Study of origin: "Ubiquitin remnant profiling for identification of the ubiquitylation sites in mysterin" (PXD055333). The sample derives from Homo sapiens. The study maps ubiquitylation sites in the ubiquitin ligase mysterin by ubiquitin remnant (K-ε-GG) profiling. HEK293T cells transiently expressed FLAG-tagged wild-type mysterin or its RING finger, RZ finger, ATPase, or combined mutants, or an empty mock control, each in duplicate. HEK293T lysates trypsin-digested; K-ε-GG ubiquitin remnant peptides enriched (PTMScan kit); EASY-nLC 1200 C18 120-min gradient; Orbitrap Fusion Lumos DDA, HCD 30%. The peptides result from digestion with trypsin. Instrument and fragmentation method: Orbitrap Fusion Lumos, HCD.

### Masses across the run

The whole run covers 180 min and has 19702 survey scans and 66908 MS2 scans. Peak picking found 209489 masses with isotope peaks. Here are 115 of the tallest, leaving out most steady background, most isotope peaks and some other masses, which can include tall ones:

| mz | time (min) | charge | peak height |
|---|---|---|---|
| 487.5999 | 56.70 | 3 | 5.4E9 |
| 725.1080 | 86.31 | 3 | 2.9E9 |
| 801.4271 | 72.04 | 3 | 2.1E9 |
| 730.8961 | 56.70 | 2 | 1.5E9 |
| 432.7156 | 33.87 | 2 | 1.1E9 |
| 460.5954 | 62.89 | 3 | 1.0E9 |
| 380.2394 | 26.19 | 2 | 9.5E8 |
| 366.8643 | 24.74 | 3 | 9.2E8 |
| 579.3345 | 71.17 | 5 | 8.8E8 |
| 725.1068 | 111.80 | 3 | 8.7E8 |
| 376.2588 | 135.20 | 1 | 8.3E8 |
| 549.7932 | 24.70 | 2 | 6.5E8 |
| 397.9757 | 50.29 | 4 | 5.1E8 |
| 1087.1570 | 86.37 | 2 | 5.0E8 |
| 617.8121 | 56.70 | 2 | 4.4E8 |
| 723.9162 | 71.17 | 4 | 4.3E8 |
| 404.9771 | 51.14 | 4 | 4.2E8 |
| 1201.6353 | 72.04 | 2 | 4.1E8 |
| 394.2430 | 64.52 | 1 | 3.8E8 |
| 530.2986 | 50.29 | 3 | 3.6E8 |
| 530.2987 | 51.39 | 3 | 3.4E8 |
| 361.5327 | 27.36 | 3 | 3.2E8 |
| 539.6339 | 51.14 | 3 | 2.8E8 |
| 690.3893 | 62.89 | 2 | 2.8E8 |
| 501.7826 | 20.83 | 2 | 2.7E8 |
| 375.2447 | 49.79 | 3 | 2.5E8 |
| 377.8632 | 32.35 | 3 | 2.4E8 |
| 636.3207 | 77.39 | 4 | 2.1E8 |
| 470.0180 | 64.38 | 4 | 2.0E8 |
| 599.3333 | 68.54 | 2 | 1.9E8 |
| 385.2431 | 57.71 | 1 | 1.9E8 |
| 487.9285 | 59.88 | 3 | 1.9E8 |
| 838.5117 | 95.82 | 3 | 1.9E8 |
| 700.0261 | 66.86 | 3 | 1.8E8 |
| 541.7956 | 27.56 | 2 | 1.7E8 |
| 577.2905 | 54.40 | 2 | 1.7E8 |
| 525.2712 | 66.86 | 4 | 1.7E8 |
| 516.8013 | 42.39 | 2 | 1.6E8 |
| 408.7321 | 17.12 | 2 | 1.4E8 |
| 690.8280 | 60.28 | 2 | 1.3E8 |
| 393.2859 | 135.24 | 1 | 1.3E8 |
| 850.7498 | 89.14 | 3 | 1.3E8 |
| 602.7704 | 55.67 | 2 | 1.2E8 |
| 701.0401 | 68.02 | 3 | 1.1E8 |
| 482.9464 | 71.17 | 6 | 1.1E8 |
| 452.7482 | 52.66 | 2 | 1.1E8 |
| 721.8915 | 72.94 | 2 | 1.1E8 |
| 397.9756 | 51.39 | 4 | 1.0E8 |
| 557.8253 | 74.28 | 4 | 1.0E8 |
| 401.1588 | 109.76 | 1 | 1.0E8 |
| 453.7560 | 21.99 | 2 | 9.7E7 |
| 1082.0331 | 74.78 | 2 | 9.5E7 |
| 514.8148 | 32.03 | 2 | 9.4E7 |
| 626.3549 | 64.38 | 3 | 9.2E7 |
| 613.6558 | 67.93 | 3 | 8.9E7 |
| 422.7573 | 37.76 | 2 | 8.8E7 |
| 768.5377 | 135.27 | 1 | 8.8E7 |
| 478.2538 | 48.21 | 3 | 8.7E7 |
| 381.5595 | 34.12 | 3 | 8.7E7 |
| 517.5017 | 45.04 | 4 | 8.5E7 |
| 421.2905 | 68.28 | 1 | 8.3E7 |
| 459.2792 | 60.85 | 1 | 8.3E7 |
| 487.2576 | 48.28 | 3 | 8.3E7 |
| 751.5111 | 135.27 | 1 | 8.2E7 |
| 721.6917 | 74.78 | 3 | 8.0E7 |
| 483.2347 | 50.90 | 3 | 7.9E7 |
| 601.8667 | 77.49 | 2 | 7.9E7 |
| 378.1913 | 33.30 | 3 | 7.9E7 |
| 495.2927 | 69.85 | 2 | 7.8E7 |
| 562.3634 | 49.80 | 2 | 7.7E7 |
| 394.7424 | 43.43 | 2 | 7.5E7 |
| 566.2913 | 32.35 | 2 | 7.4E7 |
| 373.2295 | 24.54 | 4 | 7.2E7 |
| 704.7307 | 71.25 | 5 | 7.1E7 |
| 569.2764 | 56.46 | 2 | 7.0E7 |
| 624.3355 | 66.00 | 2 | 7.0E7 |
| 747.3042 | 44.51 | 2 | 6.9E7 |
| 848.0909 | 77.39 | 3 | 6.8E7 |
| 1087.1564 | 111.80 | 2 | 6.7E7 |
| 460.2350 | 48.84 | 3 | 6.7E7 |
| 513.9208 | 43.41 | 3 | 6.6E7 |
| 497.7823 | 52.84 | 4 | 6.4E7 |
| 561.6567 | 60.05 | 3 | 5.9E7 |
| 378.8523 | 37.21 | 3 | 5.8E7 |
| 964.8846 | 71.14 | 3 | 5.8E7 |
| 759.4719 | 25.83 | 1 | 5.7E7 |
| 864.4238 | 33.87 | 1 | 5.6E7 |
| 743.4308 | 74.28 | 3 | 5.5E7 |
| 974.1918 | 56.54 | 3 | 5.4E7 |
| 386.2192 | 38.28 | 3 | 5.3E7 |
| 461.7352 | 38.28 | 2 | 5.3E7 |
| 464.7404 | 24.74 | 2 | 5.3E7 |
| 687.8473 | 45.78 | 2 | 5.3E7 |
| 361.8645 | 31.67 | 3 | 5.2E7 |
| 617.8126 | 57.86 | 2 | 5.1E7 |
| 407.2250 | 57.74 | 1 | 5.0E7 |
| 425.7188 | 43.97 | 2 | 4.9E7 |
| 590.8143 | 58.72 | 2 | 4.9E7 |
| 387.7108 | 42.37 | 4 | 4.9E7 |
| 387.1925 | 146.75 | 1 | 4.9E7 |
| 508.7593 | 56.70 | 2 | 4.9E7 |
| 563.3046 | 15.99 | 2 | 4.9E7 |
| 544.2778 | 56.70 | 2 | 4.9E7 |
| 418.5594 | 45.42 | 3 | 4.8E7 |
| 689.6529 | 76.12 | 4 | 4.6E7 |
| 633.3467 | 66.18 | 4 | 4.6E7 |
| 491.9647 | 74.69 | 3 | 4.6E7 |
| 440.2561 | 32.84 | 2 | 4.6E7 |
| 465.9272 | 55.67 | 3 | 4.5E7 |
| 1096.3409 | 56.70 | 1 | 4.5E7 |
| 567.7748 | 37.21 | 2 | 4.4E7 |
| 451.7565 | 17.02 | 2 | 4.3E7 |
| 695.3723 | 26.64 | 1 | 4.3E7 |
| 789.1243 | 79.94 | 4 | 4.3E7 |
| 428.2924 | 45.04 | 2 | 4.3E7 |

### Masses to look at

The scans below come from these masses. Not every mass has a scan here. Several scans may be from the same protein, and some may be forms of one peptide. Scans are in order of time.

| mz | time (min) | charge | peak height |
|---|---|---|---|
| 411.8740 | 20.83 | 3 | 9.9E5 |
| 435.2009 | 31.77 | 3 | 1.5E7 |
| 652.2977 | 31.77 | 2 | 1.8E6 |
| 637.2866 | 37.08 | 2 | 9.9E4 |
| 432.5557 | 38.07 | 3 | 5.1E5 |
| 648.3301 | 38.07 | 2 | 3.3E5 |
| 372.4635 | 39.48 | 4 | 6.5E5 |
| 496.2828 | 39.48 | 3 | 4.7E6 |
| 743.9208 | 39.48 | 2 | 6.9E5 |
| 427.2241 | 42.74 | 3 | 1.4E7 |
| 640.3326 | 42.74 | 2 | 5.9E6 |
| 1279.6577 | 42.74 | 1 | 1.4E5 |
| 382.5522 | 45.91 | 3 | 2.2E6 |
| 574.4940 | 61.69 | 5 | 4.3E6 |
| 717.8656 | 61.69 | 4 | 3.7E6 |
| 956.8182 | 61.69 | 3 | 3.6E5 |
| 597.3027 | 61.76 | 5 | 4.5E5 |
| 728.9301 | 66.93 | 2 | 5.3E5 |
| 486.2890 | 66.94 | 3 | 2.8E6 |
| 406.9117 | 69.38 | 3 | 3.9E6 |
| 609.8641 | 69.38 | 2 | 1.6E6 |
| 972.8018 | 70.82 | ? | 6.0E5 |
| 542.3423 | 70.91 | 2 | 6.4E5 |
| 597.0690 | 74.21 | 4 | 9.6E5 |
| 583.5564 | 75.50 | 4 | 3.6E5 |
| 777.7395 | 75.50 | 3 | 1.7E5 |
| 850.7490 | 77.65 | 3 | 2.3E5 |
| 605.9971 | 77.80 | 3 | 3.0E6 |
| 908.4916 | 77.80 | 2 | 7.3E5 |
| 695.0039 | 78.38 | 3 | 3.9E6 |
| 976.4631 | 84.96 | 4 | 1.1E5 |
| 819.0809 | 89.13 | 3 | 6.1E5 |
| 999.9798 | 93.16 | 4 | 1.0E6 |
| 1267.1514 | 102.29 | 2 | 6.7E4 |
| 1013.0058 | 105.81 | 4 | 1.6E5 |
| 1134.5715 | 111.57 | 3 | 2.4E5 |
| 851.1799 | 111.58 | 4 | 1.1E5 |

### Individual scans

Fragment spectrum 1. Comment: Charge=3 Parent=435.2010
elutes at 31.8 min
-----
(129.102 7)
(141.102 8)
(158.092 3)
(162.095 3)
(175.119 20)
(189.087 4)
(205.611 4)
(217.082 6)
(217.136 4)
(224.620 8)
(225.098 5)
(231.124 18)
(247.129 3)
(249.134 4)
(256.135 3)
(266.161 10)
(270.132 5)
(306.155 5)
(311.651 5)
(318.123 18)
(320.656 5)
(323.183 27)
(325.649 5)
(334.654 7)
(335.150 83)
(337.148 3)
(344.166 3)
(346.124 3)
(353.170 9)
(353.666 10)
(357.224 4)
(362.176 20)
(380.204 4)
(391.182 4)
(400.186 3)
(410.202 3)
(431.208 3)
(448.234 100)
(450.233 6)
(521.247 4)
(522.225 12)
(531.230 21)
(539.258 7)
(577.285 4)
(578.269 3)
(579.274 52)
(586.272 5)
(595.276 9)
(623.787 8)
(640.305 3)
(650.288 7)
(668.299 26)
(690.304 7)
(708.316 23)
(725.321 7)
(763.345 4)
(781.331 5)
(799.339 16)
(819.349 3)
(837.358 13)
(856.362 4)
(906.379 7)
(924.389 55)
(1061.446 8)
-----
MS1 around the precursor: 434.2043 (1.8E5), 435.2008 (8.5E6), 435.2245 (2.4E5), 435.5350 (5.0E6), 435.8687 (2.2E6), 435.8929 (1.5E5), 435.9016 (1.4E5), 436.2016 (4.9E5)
Peak identities:
175.119 → y1+
335.150 → y2+
448.234 → y3+
224.620 → y3++
579.274 → y4+
708.316 → y5+
837.358 → y6+
924.389 → y7+
1061.446 → y8+
531.230 → y8++
380.204 → b2+
725.321 → b5+
856.362 → b6+
158.092 → y1-NH3+
318.123 → y2-NH3+
431.208 → y3-NH3+
690.304 → y5-H2O+
819.349 → y6-H2O+
906.379 → y7-H2O+
522.225 → y8-H2O++
578.269 → b4-H2O+
189.087 → internal-SE-CO
217.082 → internal-SE
225.098 → internal-HS
346.124 → internal-SEE
Interpretation: K(+114.04)HSEEMIC(+57.02)R, very high
Source protein: E3 ubiquitin-protein ligase RNF213 (RNF213, Q63HN8)

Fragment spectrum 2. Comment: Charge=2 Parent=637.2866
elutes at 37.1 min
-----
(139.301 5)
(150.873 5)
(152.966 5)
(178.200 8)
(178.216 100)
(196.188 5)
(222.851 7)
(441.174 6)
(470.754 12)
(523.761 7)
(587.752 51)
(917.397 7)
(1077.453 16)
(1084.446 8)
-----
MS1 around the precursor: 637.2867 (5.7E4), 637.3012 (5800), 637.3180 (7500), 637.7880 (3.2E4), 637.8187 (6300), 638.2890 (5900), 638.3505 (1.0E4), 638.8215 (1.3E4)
Peak identities:
1077.453 → y10+
587.752 → y11++
Interpretation: VPGGEQEDAESR, low
Source protein: E3 ubiquitin-protein ligase RNF213 (RNF213, Q63HN8), if the peptide is right

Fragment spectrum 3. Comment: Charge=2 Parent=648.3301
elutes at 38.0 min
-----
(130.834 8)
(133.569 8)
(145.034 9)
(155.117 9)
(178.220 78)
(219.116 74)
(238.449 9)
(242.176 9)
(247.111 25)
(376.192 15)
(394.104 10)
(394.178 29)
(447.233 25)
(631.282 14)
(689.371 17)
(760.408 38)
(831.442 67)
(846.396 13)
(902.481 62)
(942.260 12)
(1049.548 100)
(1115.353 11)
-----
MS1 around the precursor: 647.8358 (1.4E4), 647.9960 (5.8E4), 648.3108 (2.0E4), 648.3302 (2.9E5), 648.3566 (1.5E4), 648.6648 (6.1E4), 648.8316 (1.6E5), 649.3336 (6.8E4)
Peak identities:
376.192 → y3+
447.233 → y4+
689.371 → y5+
760.408 → y6+
831.442 → y7+
902.481 → y8+
1049.548 → y9+
247.111 → b2+
394.178 → b3+
219.116 → a2+
Interpretation: M(+15.99)VFAAAK(+114.04)ASNR, very high
Source protein: E3 ubiquitin-protein ligase RNF213 (RNF213, Q63HN8)

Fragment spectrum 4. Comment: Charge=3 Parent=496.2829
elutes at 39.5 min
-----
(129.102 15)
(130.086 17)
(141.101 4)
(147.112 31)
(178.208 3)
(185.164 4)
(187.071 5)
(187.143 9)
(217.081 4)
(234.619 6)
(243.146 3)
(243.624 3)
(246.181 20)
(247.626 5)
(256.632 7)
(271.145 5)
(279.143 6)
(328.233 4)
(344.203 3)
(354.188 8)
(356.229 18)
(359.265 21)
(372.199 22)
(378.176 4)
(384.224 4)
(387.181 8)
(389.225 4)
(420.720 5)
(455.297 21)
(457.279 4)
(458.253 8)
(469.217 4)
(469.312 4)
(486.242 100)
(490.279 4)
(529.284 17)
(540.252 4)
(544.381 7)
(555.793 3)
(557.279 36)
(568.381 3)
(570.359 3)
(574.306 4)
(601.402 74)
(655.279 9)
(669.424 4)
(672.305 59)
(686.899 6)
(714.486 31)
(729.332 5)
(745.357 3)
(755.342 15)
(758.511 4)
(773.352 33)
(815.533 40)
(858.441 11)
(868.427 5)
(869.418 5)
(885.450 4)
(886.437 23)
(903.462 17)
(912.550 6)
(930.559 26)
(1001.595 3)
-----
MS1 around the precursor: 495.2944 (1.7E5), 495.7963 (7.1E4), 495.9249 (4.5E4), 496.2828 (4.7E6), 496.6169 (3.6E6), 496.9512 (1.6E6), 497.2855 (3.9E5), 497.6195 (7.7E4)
Peak identities:
147.112 → y1+
246.181 → y2+
359.265 → y3+
601.402 → y4+
714.486 → y5+
815.533 → y6+
930.559 → y7+
1001.595 → y8+
372.199 → b4+
486.242 → b5+
243.624 → b5++
557.279 → b6+
279.143 → b6++
672.305 → b7+
773.352 → b8+
387.181 → b8++
886.437 → b9+
129.102 → y1-H2O+
130.086 → y1-NH3+
912.550 → y7-H2O+
354.188 → b4-H2O+
469.217 → b5-NH3+
234.619 → b5-H2O++
540.252 → b6-NH3+
655.279 → b7-NH3+
755.342 → b8-H2O+
378.176 → b8-H2O++
868.427 → b9-H2O+
869.418 → b9-NH3+
344.203 → a4+
529.284 → a6+
745.357 → a8+
858.441 → a9+
490.279 → prec-H2O+++
187.071 → internal-AD
217.081 → internal-DT
328.233 → internal-IK(+114.04)-CO
356.229 → internal-IK(+114.04)
455.297 → internal-K(+114.04)LV
457.279 → internal-TIK(+114.04)
469.312 → internal-IK(+114.04)L
568.381 → internal-IK(+114.04)LV
570.359 → internal-TIK(+114.04)L
Interpretation: RGGTNADTIK(+114.04)LVK, very high
Source protein: E3 ubiquitin-protein ligase RNF213 (RNF213, Q63HN8)

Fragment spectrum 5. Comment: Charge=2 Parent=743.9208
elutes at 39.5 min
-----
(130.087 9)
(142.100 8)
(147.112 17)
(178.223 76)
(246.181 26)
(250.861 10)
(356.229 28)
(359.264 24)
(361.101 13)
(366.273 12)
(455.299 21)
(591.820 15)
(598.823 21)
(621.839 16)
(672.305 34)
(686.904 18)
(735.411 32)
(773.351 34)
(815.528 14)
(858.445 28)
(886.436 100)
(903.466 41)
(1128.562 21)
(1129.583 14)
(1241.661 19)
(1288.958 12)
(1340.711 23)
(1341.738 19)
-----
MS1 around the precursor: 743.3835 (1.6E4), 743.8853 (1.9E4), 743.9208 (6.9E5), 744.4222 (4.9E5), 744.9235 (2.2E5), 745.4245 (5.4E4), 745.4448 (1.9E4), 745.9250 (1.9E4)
Same neutral mass as scan 4, in a different charge state and at about the same time. Recurring here: scan 4's b7+, b8+, b9+, y1+, y2+, y3+ and y6+.
Peak identities:
147.112 → y1+
246.181 → y2+
359.264 → y3+
815.528 → y6+
672.305 → b7+
773.351 → b8+
886.436 → b9+
1128.562 → b10+
1241.661 → b11+
130.087 → y1-NH3+
858.445 → a9+
735.411 → prec-NH3++
356.229 → internal-IK(+114.04)
455.299 → internal-K(+114.04)LV
Interpretation: RGGTNADTIK(+114.04)LVK, very high
Source protein: E3 ubiquitin-protein ligase RNF213 (RNF213, Q63HN8)

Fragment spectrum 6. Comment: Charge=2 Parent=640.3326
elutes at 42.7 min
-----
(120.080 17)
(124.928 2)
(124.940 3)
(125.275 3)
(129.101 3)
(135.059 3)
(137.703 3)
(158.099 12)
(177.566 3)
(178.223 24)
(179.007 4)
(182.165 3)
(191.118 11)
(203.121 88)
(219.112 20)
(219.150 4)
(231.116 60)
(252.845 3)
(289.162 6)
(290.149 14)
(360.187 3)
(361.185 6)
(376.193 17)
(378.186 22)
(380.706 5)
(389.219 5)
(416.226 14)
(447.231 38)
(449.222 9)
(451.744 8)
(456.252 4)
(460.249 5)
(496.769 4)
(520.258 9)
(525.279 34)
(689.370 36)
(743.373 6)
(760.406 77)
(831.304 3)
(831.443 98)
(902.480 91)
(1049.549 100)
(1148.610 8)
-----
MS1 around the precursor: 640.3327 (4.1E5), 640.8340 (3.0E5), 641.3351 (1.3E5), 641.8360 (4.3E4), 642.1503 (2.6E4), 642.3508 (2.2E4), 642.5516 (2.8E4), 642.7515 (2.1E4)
Against scan 3, this peptide measures about 16.00 Da lighter. Shared peaks include scan 3's y3+, y4+, y5+, y6+, y7+, y8+ and y9+. Shifted by that mass: scan 3's b2+ to 231.116, b3+ to 378.186.
Peak identities:
289.162 → y2+
376.193 → y3+
447.231 → y4+
689.370 → y5+
760.406 → y6+
380.706 → y6++
831.443 → y7+
416.226 → y7++
902.480 → y8+
451.744 → y8++
1049.549 → y9+
525.279 → y9++
1148.610 → y10+
231.116 → b2+
378.186 → b3+
449.222 → b4+
520.258 → b5+
743.373 → y6-NH3+
203.121 → a2+
191.118 → internal-FA-CO
219.112 → internal-FA
290.149 → internal-FAA
361.185 → internal-FAAA
389.219 → internal-VFAA
120.080 → immonium F
Interpretation: MVFAAAK(+114.04)ASNR, very high
Source protein: E3 ubiquitin-protein ligase RNF213 (RNF213, Q63HN8)

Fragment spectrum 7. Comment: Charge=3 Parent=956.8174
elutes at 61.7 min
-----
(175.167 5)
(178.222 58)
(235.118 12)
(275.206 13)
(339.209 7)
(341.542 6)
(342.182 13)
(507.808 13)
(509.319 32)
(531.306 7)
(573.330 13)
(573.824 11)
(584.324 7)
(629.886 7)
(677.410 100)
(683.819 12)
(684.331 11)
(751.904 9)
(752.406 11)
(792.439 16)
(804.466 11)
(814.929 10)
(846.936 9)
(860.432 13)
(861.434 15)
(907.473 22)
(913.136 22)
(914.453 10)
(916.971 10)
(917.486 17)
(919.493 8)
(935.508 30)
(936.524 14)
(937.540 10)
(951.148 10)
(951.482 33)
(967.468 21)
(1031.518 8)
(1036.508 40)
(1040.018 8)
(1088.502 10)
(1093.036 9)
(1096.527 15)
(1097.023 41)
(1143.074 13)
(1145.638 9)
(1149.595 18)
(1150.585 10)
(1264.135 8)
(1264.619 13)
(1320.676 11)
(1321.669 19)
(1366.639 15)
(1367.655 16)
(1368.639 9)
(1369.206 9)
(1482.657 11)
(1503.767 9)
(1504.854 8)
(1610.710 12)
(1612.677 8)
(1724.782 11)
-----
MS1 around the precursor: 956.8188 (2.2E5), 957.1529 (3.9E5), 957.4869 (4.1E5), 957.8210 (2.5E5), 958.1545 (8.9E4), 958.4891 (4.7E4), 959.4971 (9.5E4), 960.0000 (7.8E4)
Peak identities:
275.206 → y2+
509.319 → y4+
677.410 → y6+
339.209 → y6++
792.439 → y7+
907.473 → y8+
1036.508 → y9+
1149.595 → y10+
1366.639 → y12+
683.819 → y12++
1610.710 → y14+
967.468 → y17++
1143.074 → y20++
1264.135 → y21++
1320.676 → y22++
1369.206 → y23++
913.136 → y23+++
342.182 → b3+
584.324 → b4+
935.508 → b7+
1145.638 → b9+
573.330 → b9++
751.904 → b12++
860.432 → b14++
916.971 → b15++
1096.527 → b18++
951.148 → prec-NH3+++
235.118 → internal-HP
531.306 → internal-PAPHK
752.406 → b12++ 13C
Interpretation: MPLK(+114.04)TLHPLLEDGC(+57.02)IEDDPAPHKK, very high
Source protein: E3 ubiquitin-protein ligase RNF213 (RNF213, Q63HN8)

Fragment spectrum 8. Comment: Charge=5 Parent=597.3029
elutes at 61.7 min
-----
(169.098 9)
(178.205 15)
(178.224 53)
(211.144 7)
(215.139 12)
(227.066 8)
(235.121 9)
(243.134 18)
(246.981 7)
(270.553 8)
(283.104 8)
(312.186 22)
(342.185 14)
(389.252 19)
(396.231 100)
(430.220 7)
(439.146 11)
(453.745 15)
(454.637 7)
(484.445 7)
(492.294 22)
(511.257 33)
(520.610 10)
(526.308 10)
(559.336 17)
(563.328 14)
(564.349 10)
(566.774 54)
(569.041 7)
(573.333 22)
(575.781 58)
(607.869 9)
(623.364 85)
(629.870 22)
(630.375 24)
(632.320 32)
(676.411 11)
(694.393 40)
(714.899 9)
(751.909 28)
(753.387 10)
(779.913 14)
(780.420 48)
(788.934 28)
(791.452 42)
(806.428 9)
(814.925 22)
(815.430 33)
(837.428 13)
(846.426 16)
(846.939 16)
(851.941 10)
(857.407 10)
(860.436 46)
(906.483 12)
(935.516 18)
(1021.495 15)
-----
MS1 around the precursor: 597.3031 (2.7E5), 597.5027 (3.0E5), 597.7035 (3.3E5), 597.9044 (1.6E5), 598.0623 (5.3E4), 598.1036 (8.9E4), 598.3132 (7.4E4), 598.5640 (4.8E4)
Peak identities: nothing assigned
Interpretation: no confident match

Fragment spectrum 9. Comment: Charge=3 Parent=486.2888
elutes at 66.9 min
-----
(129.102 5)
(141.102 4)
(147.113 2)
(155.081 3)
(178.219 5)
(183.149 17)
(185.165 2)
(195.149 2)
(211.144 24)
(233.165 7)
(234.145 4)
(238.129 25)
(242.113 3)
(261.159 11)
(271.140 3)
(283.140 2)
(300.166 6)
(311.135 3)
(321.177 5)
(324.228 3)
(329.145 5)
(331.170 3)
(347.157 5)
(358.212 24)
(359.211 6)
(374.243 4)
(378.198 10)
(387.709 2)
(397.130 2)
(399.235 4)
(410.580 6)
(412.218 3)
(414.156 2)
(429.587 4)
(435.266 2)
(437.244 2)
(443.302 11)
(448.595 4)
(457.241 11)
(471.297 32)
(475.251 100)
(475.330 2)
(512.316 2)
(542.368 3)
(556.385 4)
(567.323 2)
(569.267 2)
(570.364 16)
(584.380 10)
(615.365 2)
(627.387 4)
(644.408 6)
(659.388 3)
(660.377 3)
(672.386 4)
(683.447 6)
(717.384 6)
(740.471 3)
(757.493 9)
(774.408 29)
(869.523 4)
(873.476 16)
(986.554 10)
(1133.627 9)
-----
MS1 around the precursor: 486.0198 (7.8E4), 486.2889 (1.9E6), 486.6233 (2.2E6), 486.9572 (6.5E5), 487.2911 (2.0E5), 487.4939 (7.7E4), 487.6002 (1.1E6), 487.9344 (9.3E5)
Peak identities:
147.113 → y1+
234.145 → y2+
321.177 → y3+
378.198 → y4+
475.251 → y5+
238.129 → y5++
717.384 → y6+
774.408 → y7+
387.709 → y7++
873.476 → y8+
437.244 → y8++
986.554 → y9+
1133.627 → y10+
567.323 → y10++
672.386 → y12++
448.595 → y12+++
211.144 → b2+
324.228 → b3+
471.297 → b4+
584.380 → b5+
683.447 → b6+
740.471 → b7+
129.102 → y1-H2O+
457.241 → y5-H2O+
183.149 → a2+
443.302 → a4+
556.385 → a5+
155.081 → internal-PG
233.165 → internal-LF-CO
242.113 → internal-PGS
261.159 → internal-LF
300.166 → internal-GK(+114.04)
329.145 → internal-PGSS
358.212 → internal-PLF
374.243 → internal-LFL
399.235 → internal-VGK(+114.04)
512.316 → internal-LVGK(+114.04)
570.364 → internal-PLFLV
627.387 → internal-PLFLVG
Interpretation: IPLFLVGK(+114.04)PGSSK, very high
Source protein: E3 ubiquitin-protein ligase RNF213 (RNF213, Q63HN8)

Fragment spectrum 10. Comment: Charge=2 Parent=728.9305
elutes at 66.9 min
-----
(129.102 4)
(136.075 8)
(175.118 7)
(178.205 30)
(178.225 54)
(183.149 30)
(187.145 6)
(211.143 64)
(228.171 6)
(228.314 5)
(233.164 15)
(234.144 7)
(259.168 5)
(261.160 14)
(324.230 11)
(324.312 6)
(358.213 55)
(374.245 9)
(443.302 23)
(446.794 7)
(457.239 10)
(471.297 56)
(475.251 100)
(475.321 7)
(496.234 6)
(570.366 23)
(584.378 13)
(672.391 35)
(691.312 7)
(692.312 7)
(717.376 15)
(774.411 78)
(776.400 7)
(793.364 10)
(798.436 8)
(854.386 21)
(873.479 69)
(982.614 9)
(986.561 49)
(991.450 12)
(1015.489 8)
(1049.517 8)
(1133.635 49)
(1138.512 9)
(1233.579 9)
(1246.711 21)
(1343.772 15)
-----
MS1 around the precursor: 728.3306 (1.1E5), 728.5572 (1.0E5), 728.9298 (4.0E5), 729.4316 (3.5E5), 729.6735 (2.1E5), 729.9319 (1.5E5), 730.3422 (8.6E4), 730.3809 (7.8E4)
The same neutral mass as scan 9, in a different charge state and at about the same time. Shared peaks include scan 9's y2+, y5+, y6+, y7+, y8+, y9+, y10+ and y12++.
Peak identities:
234.144 → y2+
475.251 → y5+
717.376 → y6+
774.411 → y7+
873.479 → y8+
986.561 → y9+
1133.635 → y10+
1246.711 → y11+
1343.772 → y12+
672.391 → y12++
211.143 → b2+
324.230 → b3+
471.297 → b4+
584.378 → b5+
982.614 → b8+
129.102 → y1-H2O+
457.239 → y5-H2O+
183.149 → a2+
443.302 → a4+
233.164 → internal-LF-CO
261.160 → internal-LF
358.213 → internal-PLF
374.245 → internal-LFL
570.366 → internal-PLFLV
Interpretation: IPLFLVGK(+114.04)PGSSK, very high
Source protein: E3 ubiquitin-protein ligase RNF213 (RNF213, Q63HN8)

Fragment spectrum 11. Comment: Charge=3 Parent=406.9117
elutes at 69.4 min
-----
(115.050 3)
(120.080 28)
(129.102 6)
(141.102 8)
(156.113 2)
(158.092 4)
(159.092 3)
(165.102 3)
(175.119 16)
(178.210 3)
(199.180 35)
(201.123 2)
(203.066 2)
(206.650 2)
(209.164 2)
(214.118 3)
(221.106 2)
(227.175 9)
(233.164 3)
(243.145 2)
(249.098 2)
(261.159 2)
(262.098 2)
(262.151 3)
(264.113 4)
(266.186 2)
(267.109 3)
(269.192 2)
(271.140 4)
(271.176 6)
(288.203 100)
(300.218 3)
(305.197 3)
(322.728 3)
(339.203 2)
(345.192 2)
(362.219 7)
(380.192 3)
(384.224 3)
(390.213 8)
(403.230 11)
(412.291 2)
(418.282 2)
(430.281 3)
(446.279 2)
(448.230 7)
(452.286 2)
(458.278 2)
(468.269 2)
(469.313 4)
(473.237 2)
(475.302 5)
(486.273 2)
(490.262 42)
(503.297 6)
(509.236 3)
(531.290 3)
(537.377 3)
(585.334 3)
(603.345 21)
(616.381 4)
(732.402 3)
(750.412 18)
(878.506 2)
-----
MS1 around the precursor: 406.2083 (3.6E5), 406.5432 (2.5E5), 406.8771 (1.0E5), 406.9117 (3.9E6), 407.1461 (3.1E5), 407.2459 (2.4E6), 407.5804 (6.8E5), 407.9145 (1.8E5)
Peak identities:
175.119 → y1+
288.203 → y2+
403.230 → y3+
490.262 → y4+
603.345 → y5+
750.412 → y6+
227.175 → b2+
469.313 → b3+
616.381 → b4+
158.092 → y1-NH3+
271.176 → y2-NH3+
473.237 → y4-NH3+
585.334 → y5-H2O+
732.402 → y6-H2O+
209.164 → b2-H2O+
452.286 → b3-NH3+
199.180 → a2+
201.123 → internal-LS
203.066 → internal-SD
233.164 → internal-FL-CO
261.159 → internal-FL
362.219 → internal-K(+114.04)F-CO
390.213 → internal-K(+114.04)F
503.297 → internal-IK(+114.04)F
120.080 → immonium F
Interpretation: LIK(+114.04)FLSDLR, very high
Source protein: E3 ubiquitin-protein ligase RNF213 (RNF213, Q63HN8)

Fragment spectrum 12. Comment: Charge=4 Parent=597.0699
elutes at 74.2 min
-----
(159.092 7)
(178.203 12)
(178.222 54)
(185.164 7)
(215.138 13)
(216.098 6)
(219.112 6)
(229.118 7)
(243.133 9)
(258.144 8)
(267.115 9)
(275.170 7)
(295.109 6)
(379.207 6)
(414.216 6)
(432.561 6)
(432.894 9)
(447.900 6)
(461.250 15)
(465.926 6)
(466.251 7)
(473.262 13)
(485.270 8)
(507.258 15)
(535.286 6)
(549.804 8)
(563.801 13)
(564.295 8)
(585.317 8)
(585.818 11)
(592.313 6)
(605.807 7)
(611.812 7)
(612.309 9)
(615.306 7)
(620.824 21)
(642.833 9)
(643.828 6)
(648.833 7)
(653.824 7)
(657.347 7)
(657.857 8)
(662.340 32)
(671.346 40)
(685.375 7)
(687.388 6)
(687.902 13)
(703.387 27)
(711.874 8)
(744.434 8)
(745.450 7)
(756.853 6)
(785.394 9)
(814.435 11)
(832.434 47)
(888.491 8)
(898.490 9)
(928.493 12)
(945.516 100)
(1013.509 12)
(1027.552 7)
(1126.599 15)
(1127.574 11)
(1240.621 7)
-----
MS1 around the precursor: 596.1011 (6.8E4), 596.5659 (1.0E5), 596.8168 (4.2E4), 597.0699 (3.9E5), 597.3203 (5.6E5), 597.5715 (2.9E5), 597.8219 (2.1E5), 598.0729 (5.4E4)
Peak identities:
275.170 → y2+
461.250 → y3+
703.387 → y4+
832.434 → y5+
945.516 → y6+
473.262 → y6++
243.133 → b2+
485.270 → b3+
785.394 → b5+
898.490 → b6+
1013.509 → b7+
507.258 → b7++
1126.599 → b8+
563.801 → b8++
1240.621 → b9+
620.824 → b9++
414.216 → b9+++
671.346 → b10++
447.900 → b10+++
258.144 → y2-NH3+
685.375 → y4-H2O+
814.435 → y5-H2O+
928.493 → y6-NH3+
1027.552 → y7-NH3+
1127.574 → y16-H2O++
611.812 → b9-H2O++
612.309 → b9-NH3++
662.340 → b10-H2O++
711.874 → b11-H2O++
215.138 → a2+
216.098 → internal-NT
229.118 → internal-LD
159.092 → immonium W
Interpretation: LEK(+114.04)HYLDINTVLEK(+114.04)WQK, moderate
Source protein: E3 ubiquitin-protein ligase RNF213 (RNF213, Q63HN8), if the peptide is right

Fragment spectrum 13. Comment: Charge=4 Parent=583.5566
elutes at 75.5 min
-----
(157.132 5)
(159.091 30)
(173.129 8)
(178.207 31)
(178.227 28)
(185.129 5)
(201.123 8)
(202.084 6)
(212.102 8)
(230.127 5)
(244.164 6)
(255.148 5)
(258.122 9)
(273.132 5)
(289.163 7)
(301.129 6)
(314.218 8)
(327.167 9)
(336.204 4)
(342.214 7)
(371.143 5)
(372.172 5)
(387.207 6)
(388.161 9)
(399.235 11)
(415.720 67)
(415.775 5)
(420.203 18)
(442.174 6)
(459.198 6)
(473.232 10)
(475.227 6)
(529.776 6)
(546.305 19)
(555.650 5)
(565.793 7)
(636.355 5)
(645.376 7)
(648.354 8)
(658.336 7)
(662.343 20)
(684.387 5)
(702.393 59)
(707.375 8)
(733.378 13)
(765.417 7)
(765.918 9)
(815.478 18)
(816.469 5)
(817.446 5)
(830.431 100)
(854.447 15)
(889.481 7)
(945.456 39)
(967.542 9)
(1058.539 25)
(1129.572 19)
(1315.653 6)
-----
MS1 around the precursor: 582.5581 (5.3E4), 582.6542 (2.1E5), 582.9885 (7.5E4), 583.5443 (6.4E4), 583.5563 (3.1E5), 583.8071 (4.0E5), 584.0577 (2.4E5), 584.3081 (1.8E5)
Peak identities:
289.163 → y2+
420.203 → y3+
662.343 → y4+
733.378 → y5+
830.431 → y6+
415.720 → y6++
945.456 → y7+
473.232 → y7++
1058.539 → y8+
529.776 → y8++
1129.572 → y9+
1315.653 → y10+
658.336 → y10++
342.214 → b2+
399.235 → b3+
546.305 → b4+
645.376 → b5+
702.393 → b6+
815.478 → b7+
684.387 → b6-H2O+
314.218 → a2+
157.132 → internal-AL-CO
173.129 → internal-IS-CO
185.129 → internal-AL
201.123 → internal-IS
202.084 → internal-SN
230.127 → internal-WA-CO
258.122 → internal-WA
273.132 → internal-NW-CO
301.129 → internal-NW
388.161 → internal-SNW
459.198 → internal-SNWA
159.091 → immonium W
Interpretation: K(+114.04)VGFVGISNWALDPAK(+114.04)MNR, high
Source protein: E3 ubiquitin-protein ligase RNF213 (RNF213, Q63HN8)

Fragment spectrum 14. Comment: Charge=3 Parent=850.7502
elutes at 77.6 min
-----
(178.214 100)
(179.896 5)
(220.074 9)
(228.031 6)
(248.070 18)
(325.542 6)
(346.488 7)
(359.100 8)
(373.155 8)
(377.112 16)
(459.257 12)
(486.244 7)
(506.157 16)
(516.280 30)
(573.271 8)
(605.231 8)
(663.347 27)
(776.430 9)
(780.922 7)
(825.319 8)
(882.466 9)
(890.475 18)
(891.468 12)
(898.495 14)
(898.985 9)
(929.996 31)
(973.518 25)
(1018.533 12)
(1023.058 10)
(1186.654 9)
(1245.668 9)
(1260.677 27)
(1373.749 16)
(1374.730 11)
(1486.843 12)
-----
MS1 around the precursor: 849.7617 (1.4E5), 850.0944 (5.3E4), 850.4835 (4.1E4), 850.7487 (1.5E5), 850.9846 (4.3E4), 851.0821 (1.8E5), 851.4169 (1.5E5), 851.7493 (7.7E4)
Peak identities:
459.257 → y4+
516.280 → y5+
663.347 → y6+
776.430 → y7+
890.475 → y8+
1018.533 → y9+
1260.677 → y10+
1373.749 → y11+
1486.843 → y12+
929.996 → y15++
973.518 → y16++
1023.058 → y17++
248.070 → b2+
377.112 → b3+
506.157 → b4+
605.231 → b5+
359.100 → b3-H2O+
220.074 → a2+
373.155 → internal-PM(+15.99)Q
Interpretation: C(+57.02)SEEVSPM(+15.99)QLIK(+114.04)QNIFGPSQK, very high
Source protein: E3 ubiquitin-protein ligase RNF213 (RNF213, Q63HN8)

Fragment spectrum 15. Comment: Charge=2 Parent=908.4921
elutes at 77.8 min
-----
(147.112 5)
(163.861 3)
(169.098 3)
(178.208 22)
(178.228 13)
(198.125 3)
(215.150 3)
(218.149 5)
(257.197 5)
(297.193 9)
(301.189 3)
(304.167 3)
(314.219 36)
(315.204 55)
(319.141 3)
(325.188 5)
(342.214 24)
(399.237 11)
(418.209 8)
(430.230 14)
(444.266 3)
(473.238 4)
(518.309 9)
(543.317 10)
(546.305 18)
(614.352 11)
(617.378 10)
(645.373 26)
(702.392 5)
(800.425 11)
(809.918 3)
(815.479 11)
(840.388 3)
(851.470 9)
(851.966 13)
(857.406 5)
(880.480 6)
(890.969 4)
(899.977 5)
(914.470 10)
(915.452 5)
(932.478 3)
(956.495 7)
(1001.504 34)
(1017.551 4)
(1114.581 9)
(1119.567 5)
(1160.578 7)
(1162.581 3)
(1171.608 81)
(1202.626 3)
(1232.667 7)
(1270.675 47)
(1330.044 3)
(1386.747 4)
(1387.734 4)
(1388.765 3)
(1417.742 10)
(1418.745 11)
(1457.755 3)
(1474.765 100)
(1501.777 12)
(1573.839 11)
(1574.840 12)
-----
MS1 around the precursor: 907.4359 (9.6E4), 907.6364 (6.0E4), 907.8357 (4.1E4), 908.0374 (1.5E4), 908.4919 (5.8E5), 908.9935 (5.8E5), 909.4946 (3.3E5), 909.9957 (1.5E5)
Relative to scan 13, the neutral mass is about 515.23 Da lighter. The peaks in common include scan 13's b2+, b3+, b4+, b5+, b6+ and b7+. Shifted by that mass: that scan's y4+ to 147.112 (y1+ here), y5+ to 218.149 (y2+ here), y6+ to 315.204 (y3+ here), y7+ to 430.230 (y4+ here), y8+ to 543.317 (y5+ here).
Peak identities:
147.112 → y1+
218.149 → y2+
315.204 → y3+
430.230 → y4+
543.317 → y5+
614.352 → y6+
800.425 → y7+
914.470 → y8+
1001.504 → y9+
1114.581 → y10+
1171.608 → y11+
1270.675 → y12+
1417.742 → y13+
1474.765 → y14+
1573.839 → y15+
342.214 → b2+
399.237 → b3+
546.305 → b4+
645.373 → b5+
702.392 → b6+
815.479 → b7+
1202.626 → b10+
1386.747 → b12+
1501.777 → b13+
297.193 → y3-H2O+
1457.755 → y14-NH3+
325.188 → b2-NH3+
215.150 → a1+
314.219 → a2+
518.309 → a4+
617.378 → a5+
899.977 → prec-NH3++
169.098 → internal-PA
304.167 → internal-VGF
1418.745 → y13+ 13C
1574.840 → y15+ 13C
Interpretation: K(+114.04)VGFVGISNWALDPAK, very high
Source protein: E3 ubiquitin-protein ligase RNF213 (RNF213, Q63HN8)

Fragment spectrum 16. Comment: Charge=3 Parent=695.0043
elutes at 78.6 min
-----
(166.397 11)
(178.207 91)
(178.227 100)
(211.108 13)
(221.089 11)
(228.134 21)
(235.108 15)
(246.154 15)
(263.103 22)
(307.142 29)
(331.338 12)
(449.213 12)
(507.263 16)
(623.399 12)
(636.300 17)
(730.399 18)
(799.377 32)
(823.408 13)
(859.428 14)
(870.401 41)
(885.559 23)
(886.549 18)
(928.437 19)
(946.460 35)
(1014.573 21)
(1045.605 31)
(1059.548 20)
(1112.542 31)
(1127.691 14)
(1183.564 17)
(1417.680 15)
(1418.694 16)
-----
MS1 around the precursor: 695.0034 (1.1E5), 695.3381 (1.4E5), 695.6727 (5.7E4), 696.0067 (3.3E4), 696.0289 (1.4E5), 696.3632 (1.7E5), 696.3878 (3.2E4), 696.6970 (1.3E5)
Peak identities:
307.142 → y2+
507.263 → y4+
636.300 → y5+
799.377 → y6+
870.401 → y7+
1112.542 → y8+
1183.564 → y9+
1417.680 → y11+
928.437 → y15++
228.134 → b2+
211.108 → b2-NH3+
1418.694 → y11+ 13C
Interpretation: VQGYFASFAK(+114.04)AYETVC(+57.02)K, very high
Source protein: E3 ubiquitin-protein ligase RNF213 (RNF213, Q63HN8)

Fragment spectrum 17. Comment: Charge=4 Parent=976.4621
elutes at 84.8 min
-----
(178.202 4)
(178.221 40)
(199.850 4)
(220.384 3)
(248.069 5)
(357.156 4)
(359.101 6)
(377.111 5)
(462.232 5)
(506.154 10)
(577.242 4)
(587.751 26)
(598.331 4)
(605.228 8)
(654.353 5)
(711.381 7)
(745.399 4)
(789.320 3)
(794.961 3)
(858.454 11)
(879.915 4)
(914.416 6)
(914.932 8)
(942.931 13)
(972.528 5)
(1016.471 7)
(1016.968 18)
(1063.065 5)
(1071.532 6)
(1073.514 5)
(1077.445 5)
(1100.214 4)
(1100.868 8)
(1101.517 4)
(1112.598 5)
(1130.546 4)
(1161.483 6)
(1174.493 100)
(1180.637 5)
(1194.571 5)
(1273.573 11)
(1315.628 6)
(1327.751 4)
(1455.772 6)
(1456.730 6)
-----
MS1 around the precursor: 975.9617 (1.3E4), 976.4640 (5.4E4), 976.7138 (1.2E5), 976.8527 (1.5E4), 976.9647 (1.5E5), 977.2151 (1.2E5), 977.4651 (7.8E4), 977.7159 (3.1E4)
Relative to scan 14, the neutral mass is about 1352.59 Da heavier. Shared peaks include scan 14's b2+, b3+, b4+ and b5+.
Peak identities:
462.232 → y4+
1077.445 → y10+
1174.493 → y11+
587.751 → y11++
1273.573 → y12+
914.416 → y16++
942.931 → y17++
1016.471 → y18++
1100.214 → y28+++
248.069 → b2+
377.111 → b3+
506.154 → b4+
605.228 → b5+
789.320 → b7+
1161.483 → b10+
879.915 → b14++
1130.546 → b19++
1194.571 → b20++
1315.628 → b21++
359.101 → b3-H2O+
598.331 → internal-IK(+114.04)QN
654.353 → internal-PSQK(+114.04)V
Interpretation: C(+57.02)SEEVSPMQLIK(+114.04)QNIFGPSQK(+114.04)VPGGEQEDAESR, low
Source protein: E3 ubiquitin-protein ligase RNF213 (RNF213, Q63HN8), if the peptide is right

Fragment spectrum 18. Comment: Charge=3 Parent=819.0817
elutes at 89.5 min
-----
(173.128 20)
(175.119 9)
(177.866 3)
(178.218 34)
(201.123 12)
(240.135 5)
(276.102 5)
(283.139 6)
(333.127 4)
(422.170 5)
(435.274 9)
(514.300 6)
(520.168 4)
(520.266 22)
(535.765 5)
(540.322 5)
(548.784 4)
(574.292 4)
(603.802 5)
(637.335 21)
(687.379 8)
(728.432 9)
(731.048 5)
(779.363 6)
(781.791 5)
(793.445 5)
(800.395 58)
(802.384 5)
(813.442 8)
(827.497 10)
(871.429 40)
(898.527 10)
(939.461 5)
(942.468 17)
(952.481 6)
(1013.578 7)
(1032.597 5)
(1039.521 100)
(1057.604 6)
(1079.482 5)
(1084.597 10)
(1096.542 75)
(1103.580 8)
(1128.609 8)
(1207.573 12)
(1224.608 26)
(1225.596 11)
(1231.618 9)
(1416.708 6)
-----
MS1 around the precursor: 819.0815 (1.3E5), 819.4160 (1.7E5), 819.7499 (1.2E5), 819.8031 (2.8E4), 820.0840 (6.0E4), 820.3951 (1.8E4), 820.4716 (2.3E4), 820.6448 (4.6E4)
Peak identities:
175.119 → y1+
435.274 → y3+
637.335 → y5+
800.395 → y6+
871.429 → y7+
942.468 → y8+
1039.521 → y9+
520.266 → y9++
1096.542 → y10+
548.784 → y10++
1224.608 → y11+
779.363 → y14++
201.123 → b2+
514.300 → b4+
728.432 → b6+
827.497 → b7+
898.527 → b8+
1013.578 → b9+
1084.597 → b10+
1231.618 → b11+
1416.708 → b13+
1207.573 → y11-NH3+
603.802 → y11-H2O++
173.128 → a2+
240.135 → internal-PAA
276.102 → internal-M(+15.99)Q
283.139 → internal-QGP
Interpretation: SLAK(+114.04)TIVADAM(+15.99)QGPAAYSDLFR, very high
Source protein: E3 ubiquitin-protein ligase RNF213 (RNF213, Q63HN8)

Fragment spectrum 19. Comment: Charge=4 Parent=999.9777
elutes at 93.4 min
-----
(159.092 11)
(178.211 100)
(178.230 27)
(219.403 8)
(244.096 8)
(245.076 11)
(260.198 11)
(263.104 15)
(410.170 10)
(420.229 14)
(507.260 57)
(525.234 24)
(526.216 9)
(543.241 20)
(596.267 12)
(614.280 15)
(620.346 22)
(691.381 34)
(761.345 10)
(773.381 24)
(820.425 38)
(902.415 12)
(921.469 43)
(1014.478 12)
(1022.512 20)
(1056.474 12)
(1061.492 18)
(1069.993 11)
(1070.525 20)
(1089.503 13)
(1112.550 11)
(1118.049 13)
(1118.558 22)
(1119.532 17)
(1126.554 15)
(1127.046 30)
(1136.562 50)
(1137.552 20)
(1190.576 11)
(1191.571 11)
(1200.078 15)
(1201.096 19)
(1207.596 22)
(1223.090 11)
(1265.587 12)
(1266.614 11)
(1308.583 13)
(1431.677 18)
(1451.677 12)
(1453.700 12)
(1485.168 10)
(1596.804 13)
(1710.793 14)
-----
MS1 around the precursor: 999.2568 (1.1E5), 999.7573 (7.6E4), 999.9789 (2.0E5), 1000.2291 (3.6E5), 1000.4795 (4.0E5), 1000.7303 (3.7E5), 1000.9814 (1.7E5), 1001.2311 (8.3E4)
Peak identities:
260.198 → y2+
420.229 → y3+
507.260 → y4+
620.346 → y5+
691.381 → y6+
820.425 → y7+
921.469 → y8+
1022.512 → y9+
1136.562 → y10+
1207.596 → y11+
1451.677 → y13+
543.241 → b5+
614.280 → b6+
761.345 → b7+
1431.677 → b12+
1069.993 → b18++
1126.554 → b19++
1200.078 → b20++
1118.558 → y10-H2O+
1119.532 → y10-NH3+
1190.576 → y11-NH3+
525.234 → b5-H2O+
526.216 → b5-NH3+
596.267 → b6-H2O+
1061.492 → b18-NH3++
1118.049 → b19-NH3++
1191.571 → b20-NH3++
245.076 → internal-DE
263.104 → internal-FD
410.170 → internal-FFD
1127.046 → b19++ 13C
Interpretation: EAENVAFANK(+114.04)DQHQLDTILFFDEANTTEAISC(+57.02)IK, very high
Source protein: E3 ubiquitin-protein ligase RNF213 (RNF213, Q63HN8)

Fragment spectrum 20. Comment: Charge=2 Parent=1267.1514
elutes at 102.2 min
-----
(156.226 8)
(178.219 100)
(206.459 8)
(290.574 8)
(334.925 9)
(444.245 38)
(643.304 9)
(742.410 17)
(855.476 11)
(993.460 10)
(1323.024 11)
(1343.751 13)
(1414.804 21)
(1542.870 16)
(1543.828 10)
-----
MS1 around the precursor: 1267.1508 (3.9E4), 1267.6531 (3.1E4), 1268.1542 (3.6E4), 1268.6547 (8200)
Peak identities:
444.245 → y4+
742.410 → y7+
1343.751 → y12+
1414.804 → y13+
1542.870 → y14+
643.304 → b11-H2O++
Interpretation: NFSGK(+114.04)DDIQALDIFLANLPEAK, low
Source protein: E3 ubiquitin-protein ligase RNF213 (RNF213, Q63HN8), if the peptide is right

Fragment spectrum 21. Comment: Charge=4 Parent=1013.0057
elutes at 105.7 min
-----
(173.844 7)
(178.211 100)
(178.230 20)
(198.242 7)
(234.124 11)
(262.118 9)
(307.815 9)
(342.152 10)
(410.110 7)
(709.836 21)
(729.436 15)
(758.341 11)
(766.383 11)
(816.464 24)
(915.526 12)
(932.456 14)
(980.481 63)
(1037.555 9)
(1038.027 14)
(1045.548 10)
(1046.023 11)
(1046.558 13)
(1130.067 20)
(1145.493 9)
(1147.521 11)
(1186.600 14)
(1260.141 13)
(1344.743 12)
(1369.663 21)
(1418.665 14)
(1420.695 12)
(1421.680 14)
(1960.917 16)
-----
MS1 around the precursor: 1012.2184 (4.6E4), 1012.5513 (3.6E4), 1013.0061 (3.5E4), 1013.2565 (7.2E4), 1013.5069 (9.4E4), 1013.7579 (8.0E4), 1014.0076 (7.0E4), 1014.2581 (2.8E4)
Peak identities: nothing assigned
Interpretation: not identified

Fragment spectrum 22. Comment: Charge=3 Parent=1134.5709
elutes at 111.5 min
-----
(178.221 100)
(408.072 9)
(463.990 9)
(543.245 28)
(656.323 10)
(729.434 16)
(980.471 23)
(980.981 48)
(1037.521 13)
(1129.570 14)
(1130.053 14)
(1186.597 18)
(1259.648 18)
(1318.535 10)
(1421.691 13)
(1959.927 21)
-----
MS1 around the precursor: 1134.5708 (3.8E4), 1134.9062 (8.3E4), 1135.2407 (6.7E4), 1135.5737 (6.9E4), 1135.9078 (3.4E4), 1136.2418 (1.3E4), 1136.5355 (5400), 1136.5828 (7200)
Peak identities:
729.434 → y6+
1959.927 → y16+
980.471 → y16++
1129.570 → y19++
1259.648 → y21++
543.245 → b5+
656.323 → b6+
980.981 → y16++ 13C
Interpretation: DDIQALDIFLANLPEAK(+114.04)C(+57.02)SEEVSPMQLIK, low
Source protein: E3 ubiquitin-protein ligase RNF213 (RNF213, Q63HN8), if the peptide is right

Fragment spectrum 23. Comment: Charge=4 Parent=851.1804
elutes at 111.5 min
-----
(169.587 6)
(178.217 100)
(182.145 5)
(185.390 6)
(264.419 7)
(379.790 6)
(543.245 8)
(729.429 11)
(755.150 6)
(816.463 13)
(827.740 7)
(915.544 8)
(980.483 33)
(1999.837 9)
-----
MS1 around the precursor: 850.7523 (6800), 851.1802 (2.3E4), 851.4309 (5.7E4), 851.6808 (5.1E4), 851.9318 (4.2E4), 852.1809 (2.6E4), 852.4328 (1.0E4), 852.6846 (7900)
Peak identities:
729.429 → y6+
816.463 → y7+
915.544 → y8+
980.483 → y16++
543.245 → b5+
Interpretation: DDIQALDIFLANLPEAK(+114.04)C(+57.02)SEEVSPMQLIK, low
Source protein: E3 ubiquitin-protein ligase RNF213 (RNF213, Q63HN8), if the peptide is right

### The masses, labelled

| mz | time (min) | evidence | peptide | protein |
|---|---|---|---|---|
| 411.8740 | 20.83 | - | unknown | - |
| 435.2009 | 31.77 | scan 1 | K(+114.04)HSEEMIC(+57.02)R | RNF213 |
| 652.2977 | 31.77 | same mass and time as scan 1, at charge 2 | K(+114.04)HSEEMIC(+57.02)R | RNF213 |
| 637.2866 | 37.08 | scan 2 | VPGGEQEDAESR (uncertain) | RNF213, if the peptide is right |
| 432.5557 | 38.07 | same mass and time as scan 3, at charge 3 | M(+15.99)VFAAAK(+114.04)ASNR | RNF213 |
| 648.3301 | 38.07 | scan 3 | M(+15.99)VFAAAK(+114.04)ASNR | RNF213 |
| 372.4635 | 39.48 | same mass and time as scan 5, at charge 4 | RGGTNADTIK(+114.04)LVK | RNF213 |
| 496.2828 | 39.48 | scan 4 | RGGTNADTIK(+114.04)LVK | RNF213 |
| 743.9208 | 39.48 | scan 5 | RGGTNADTIK(+114.04)LVK | RNF213 |
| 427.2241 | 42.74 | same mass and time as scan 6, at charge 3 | MVFAAAK(+114.04)ASNR | RNF213 |
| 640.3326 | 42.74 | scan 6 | MVFAAAK(+114.04)ASNR | RNF213 |
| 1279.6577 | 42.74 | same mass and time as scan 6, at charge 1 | MVFAAAK(+114.04)ASNR | RNF213 |
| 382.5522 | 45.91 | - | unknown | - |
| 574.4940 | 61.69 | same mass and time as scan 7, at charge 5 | MPLK(+114.04)TLHPLLEDGC(+57.02)IEDDPAPHKK | RNF213 |
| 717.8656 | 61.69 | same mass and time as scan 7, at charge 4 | MPLK(+114.04)TLHPLLEDGC(+57.02)IEDDPAPHKK | RNF213 |
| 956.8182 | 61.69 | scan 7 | MPLK(+114.04)TLHPLLEDGC(+57.02)IEDDPAPHKK | RNF213 |
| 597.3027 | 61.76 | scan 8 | unknown | - |
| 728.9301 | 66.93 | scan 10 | IPLFLVGK(+114.04)PGSSK | RNF213 |
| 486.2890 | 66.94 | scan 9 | IPLFLVGK(+114.04)PGSSK | RNF213 |
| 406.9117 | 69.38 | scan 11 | LIK(+114.04)FLSDLR | RNF213 |
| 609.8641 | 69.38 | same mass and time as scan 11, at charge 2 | LIK(+114.04)FLSDLR | RNF213 |
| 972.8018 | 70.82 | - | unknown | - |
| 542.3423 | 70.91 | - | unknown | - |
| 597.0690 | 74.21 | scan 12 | LEK(+114.04)HYLDINTVLEK(+114.04)WQK (uncertain) | RNF213, if the peptide is right |
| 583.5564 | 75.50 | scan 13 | K(+114.04)VGFVGISNWALDPAK(+114.04)MNR | RNF213 |
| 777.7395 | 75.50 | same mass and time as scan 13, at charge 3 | K(+114.04)VGFVGISNWALDPAK(+114.04)MNR | RNF213 |
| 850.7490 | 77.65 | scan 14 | C(+57.02)SEEVSPM(+15.99)QLIK(+114.04)QNIFGPSQK | RNF213 |
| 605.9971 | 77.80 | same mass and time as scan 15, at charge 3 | K(+114.04)VGFVGISNWALDPAK | RNF213 |
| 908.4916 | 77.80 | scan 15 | K(+114.04)VGFVGISNWALDPAK | RNF213 |
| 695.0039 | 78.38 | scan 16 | VQGYFASFAK(+114.04)AYETVC(+57.02)K | RNF213 |
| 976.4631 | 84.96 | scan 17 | C(+57.02)SEEVSPMQLIK(+114.04)QNIFGPSQK(+114.04)VPGGEQEDAESR (uncertain) | RNF213, if the peptide is right |
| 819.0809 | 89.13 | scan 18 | SLAK(+114.04)TIVADAM(+15.99)QGPAAYSDLFR | RNF213 |
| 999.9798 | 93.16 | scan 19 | EAENVAFANK(+114.04)DQHQLDTILFFDEANTTEAISC(+57.02)IK | RNF213 |
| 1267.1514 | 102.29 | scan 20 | NFSGK(+114.04)DDIQALDIFLANLPEAK (uncertain) | RNF213, if the peptide is right |
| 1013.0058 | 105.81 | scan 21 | unknown | - |
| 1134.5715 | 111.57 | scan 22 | DDIQALDIFLANLPEAK(+114.04)C(+57.02)SEEVSPMQLIK (uncertain) | RNF213, if the peptide is right |
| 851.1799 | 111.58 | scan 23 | DDIQALDIFLANLPEAK(+114.04)C(+57.02)SEEVSPMQLIK (uncertain) | RNF213, if the peptide is right |

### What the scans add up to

- Scans 1, 3, 4, 5, 6, 7, 9, 10, 11, 13, 14, 15, 16, 18 and 19: 12 peptides of E3 ubiquitin-protein ligase RNF213 (RNF213, Q63HN8). These scans cover residues 2429-2450, 2466-2499, 2529-2537, 2763-2797, 2855-2896, 2928-2944, 2962-2972 and 3008-3028 of its 5207 residues. Scans 2, 12, 17, 20, 22 and 23 may belong here too.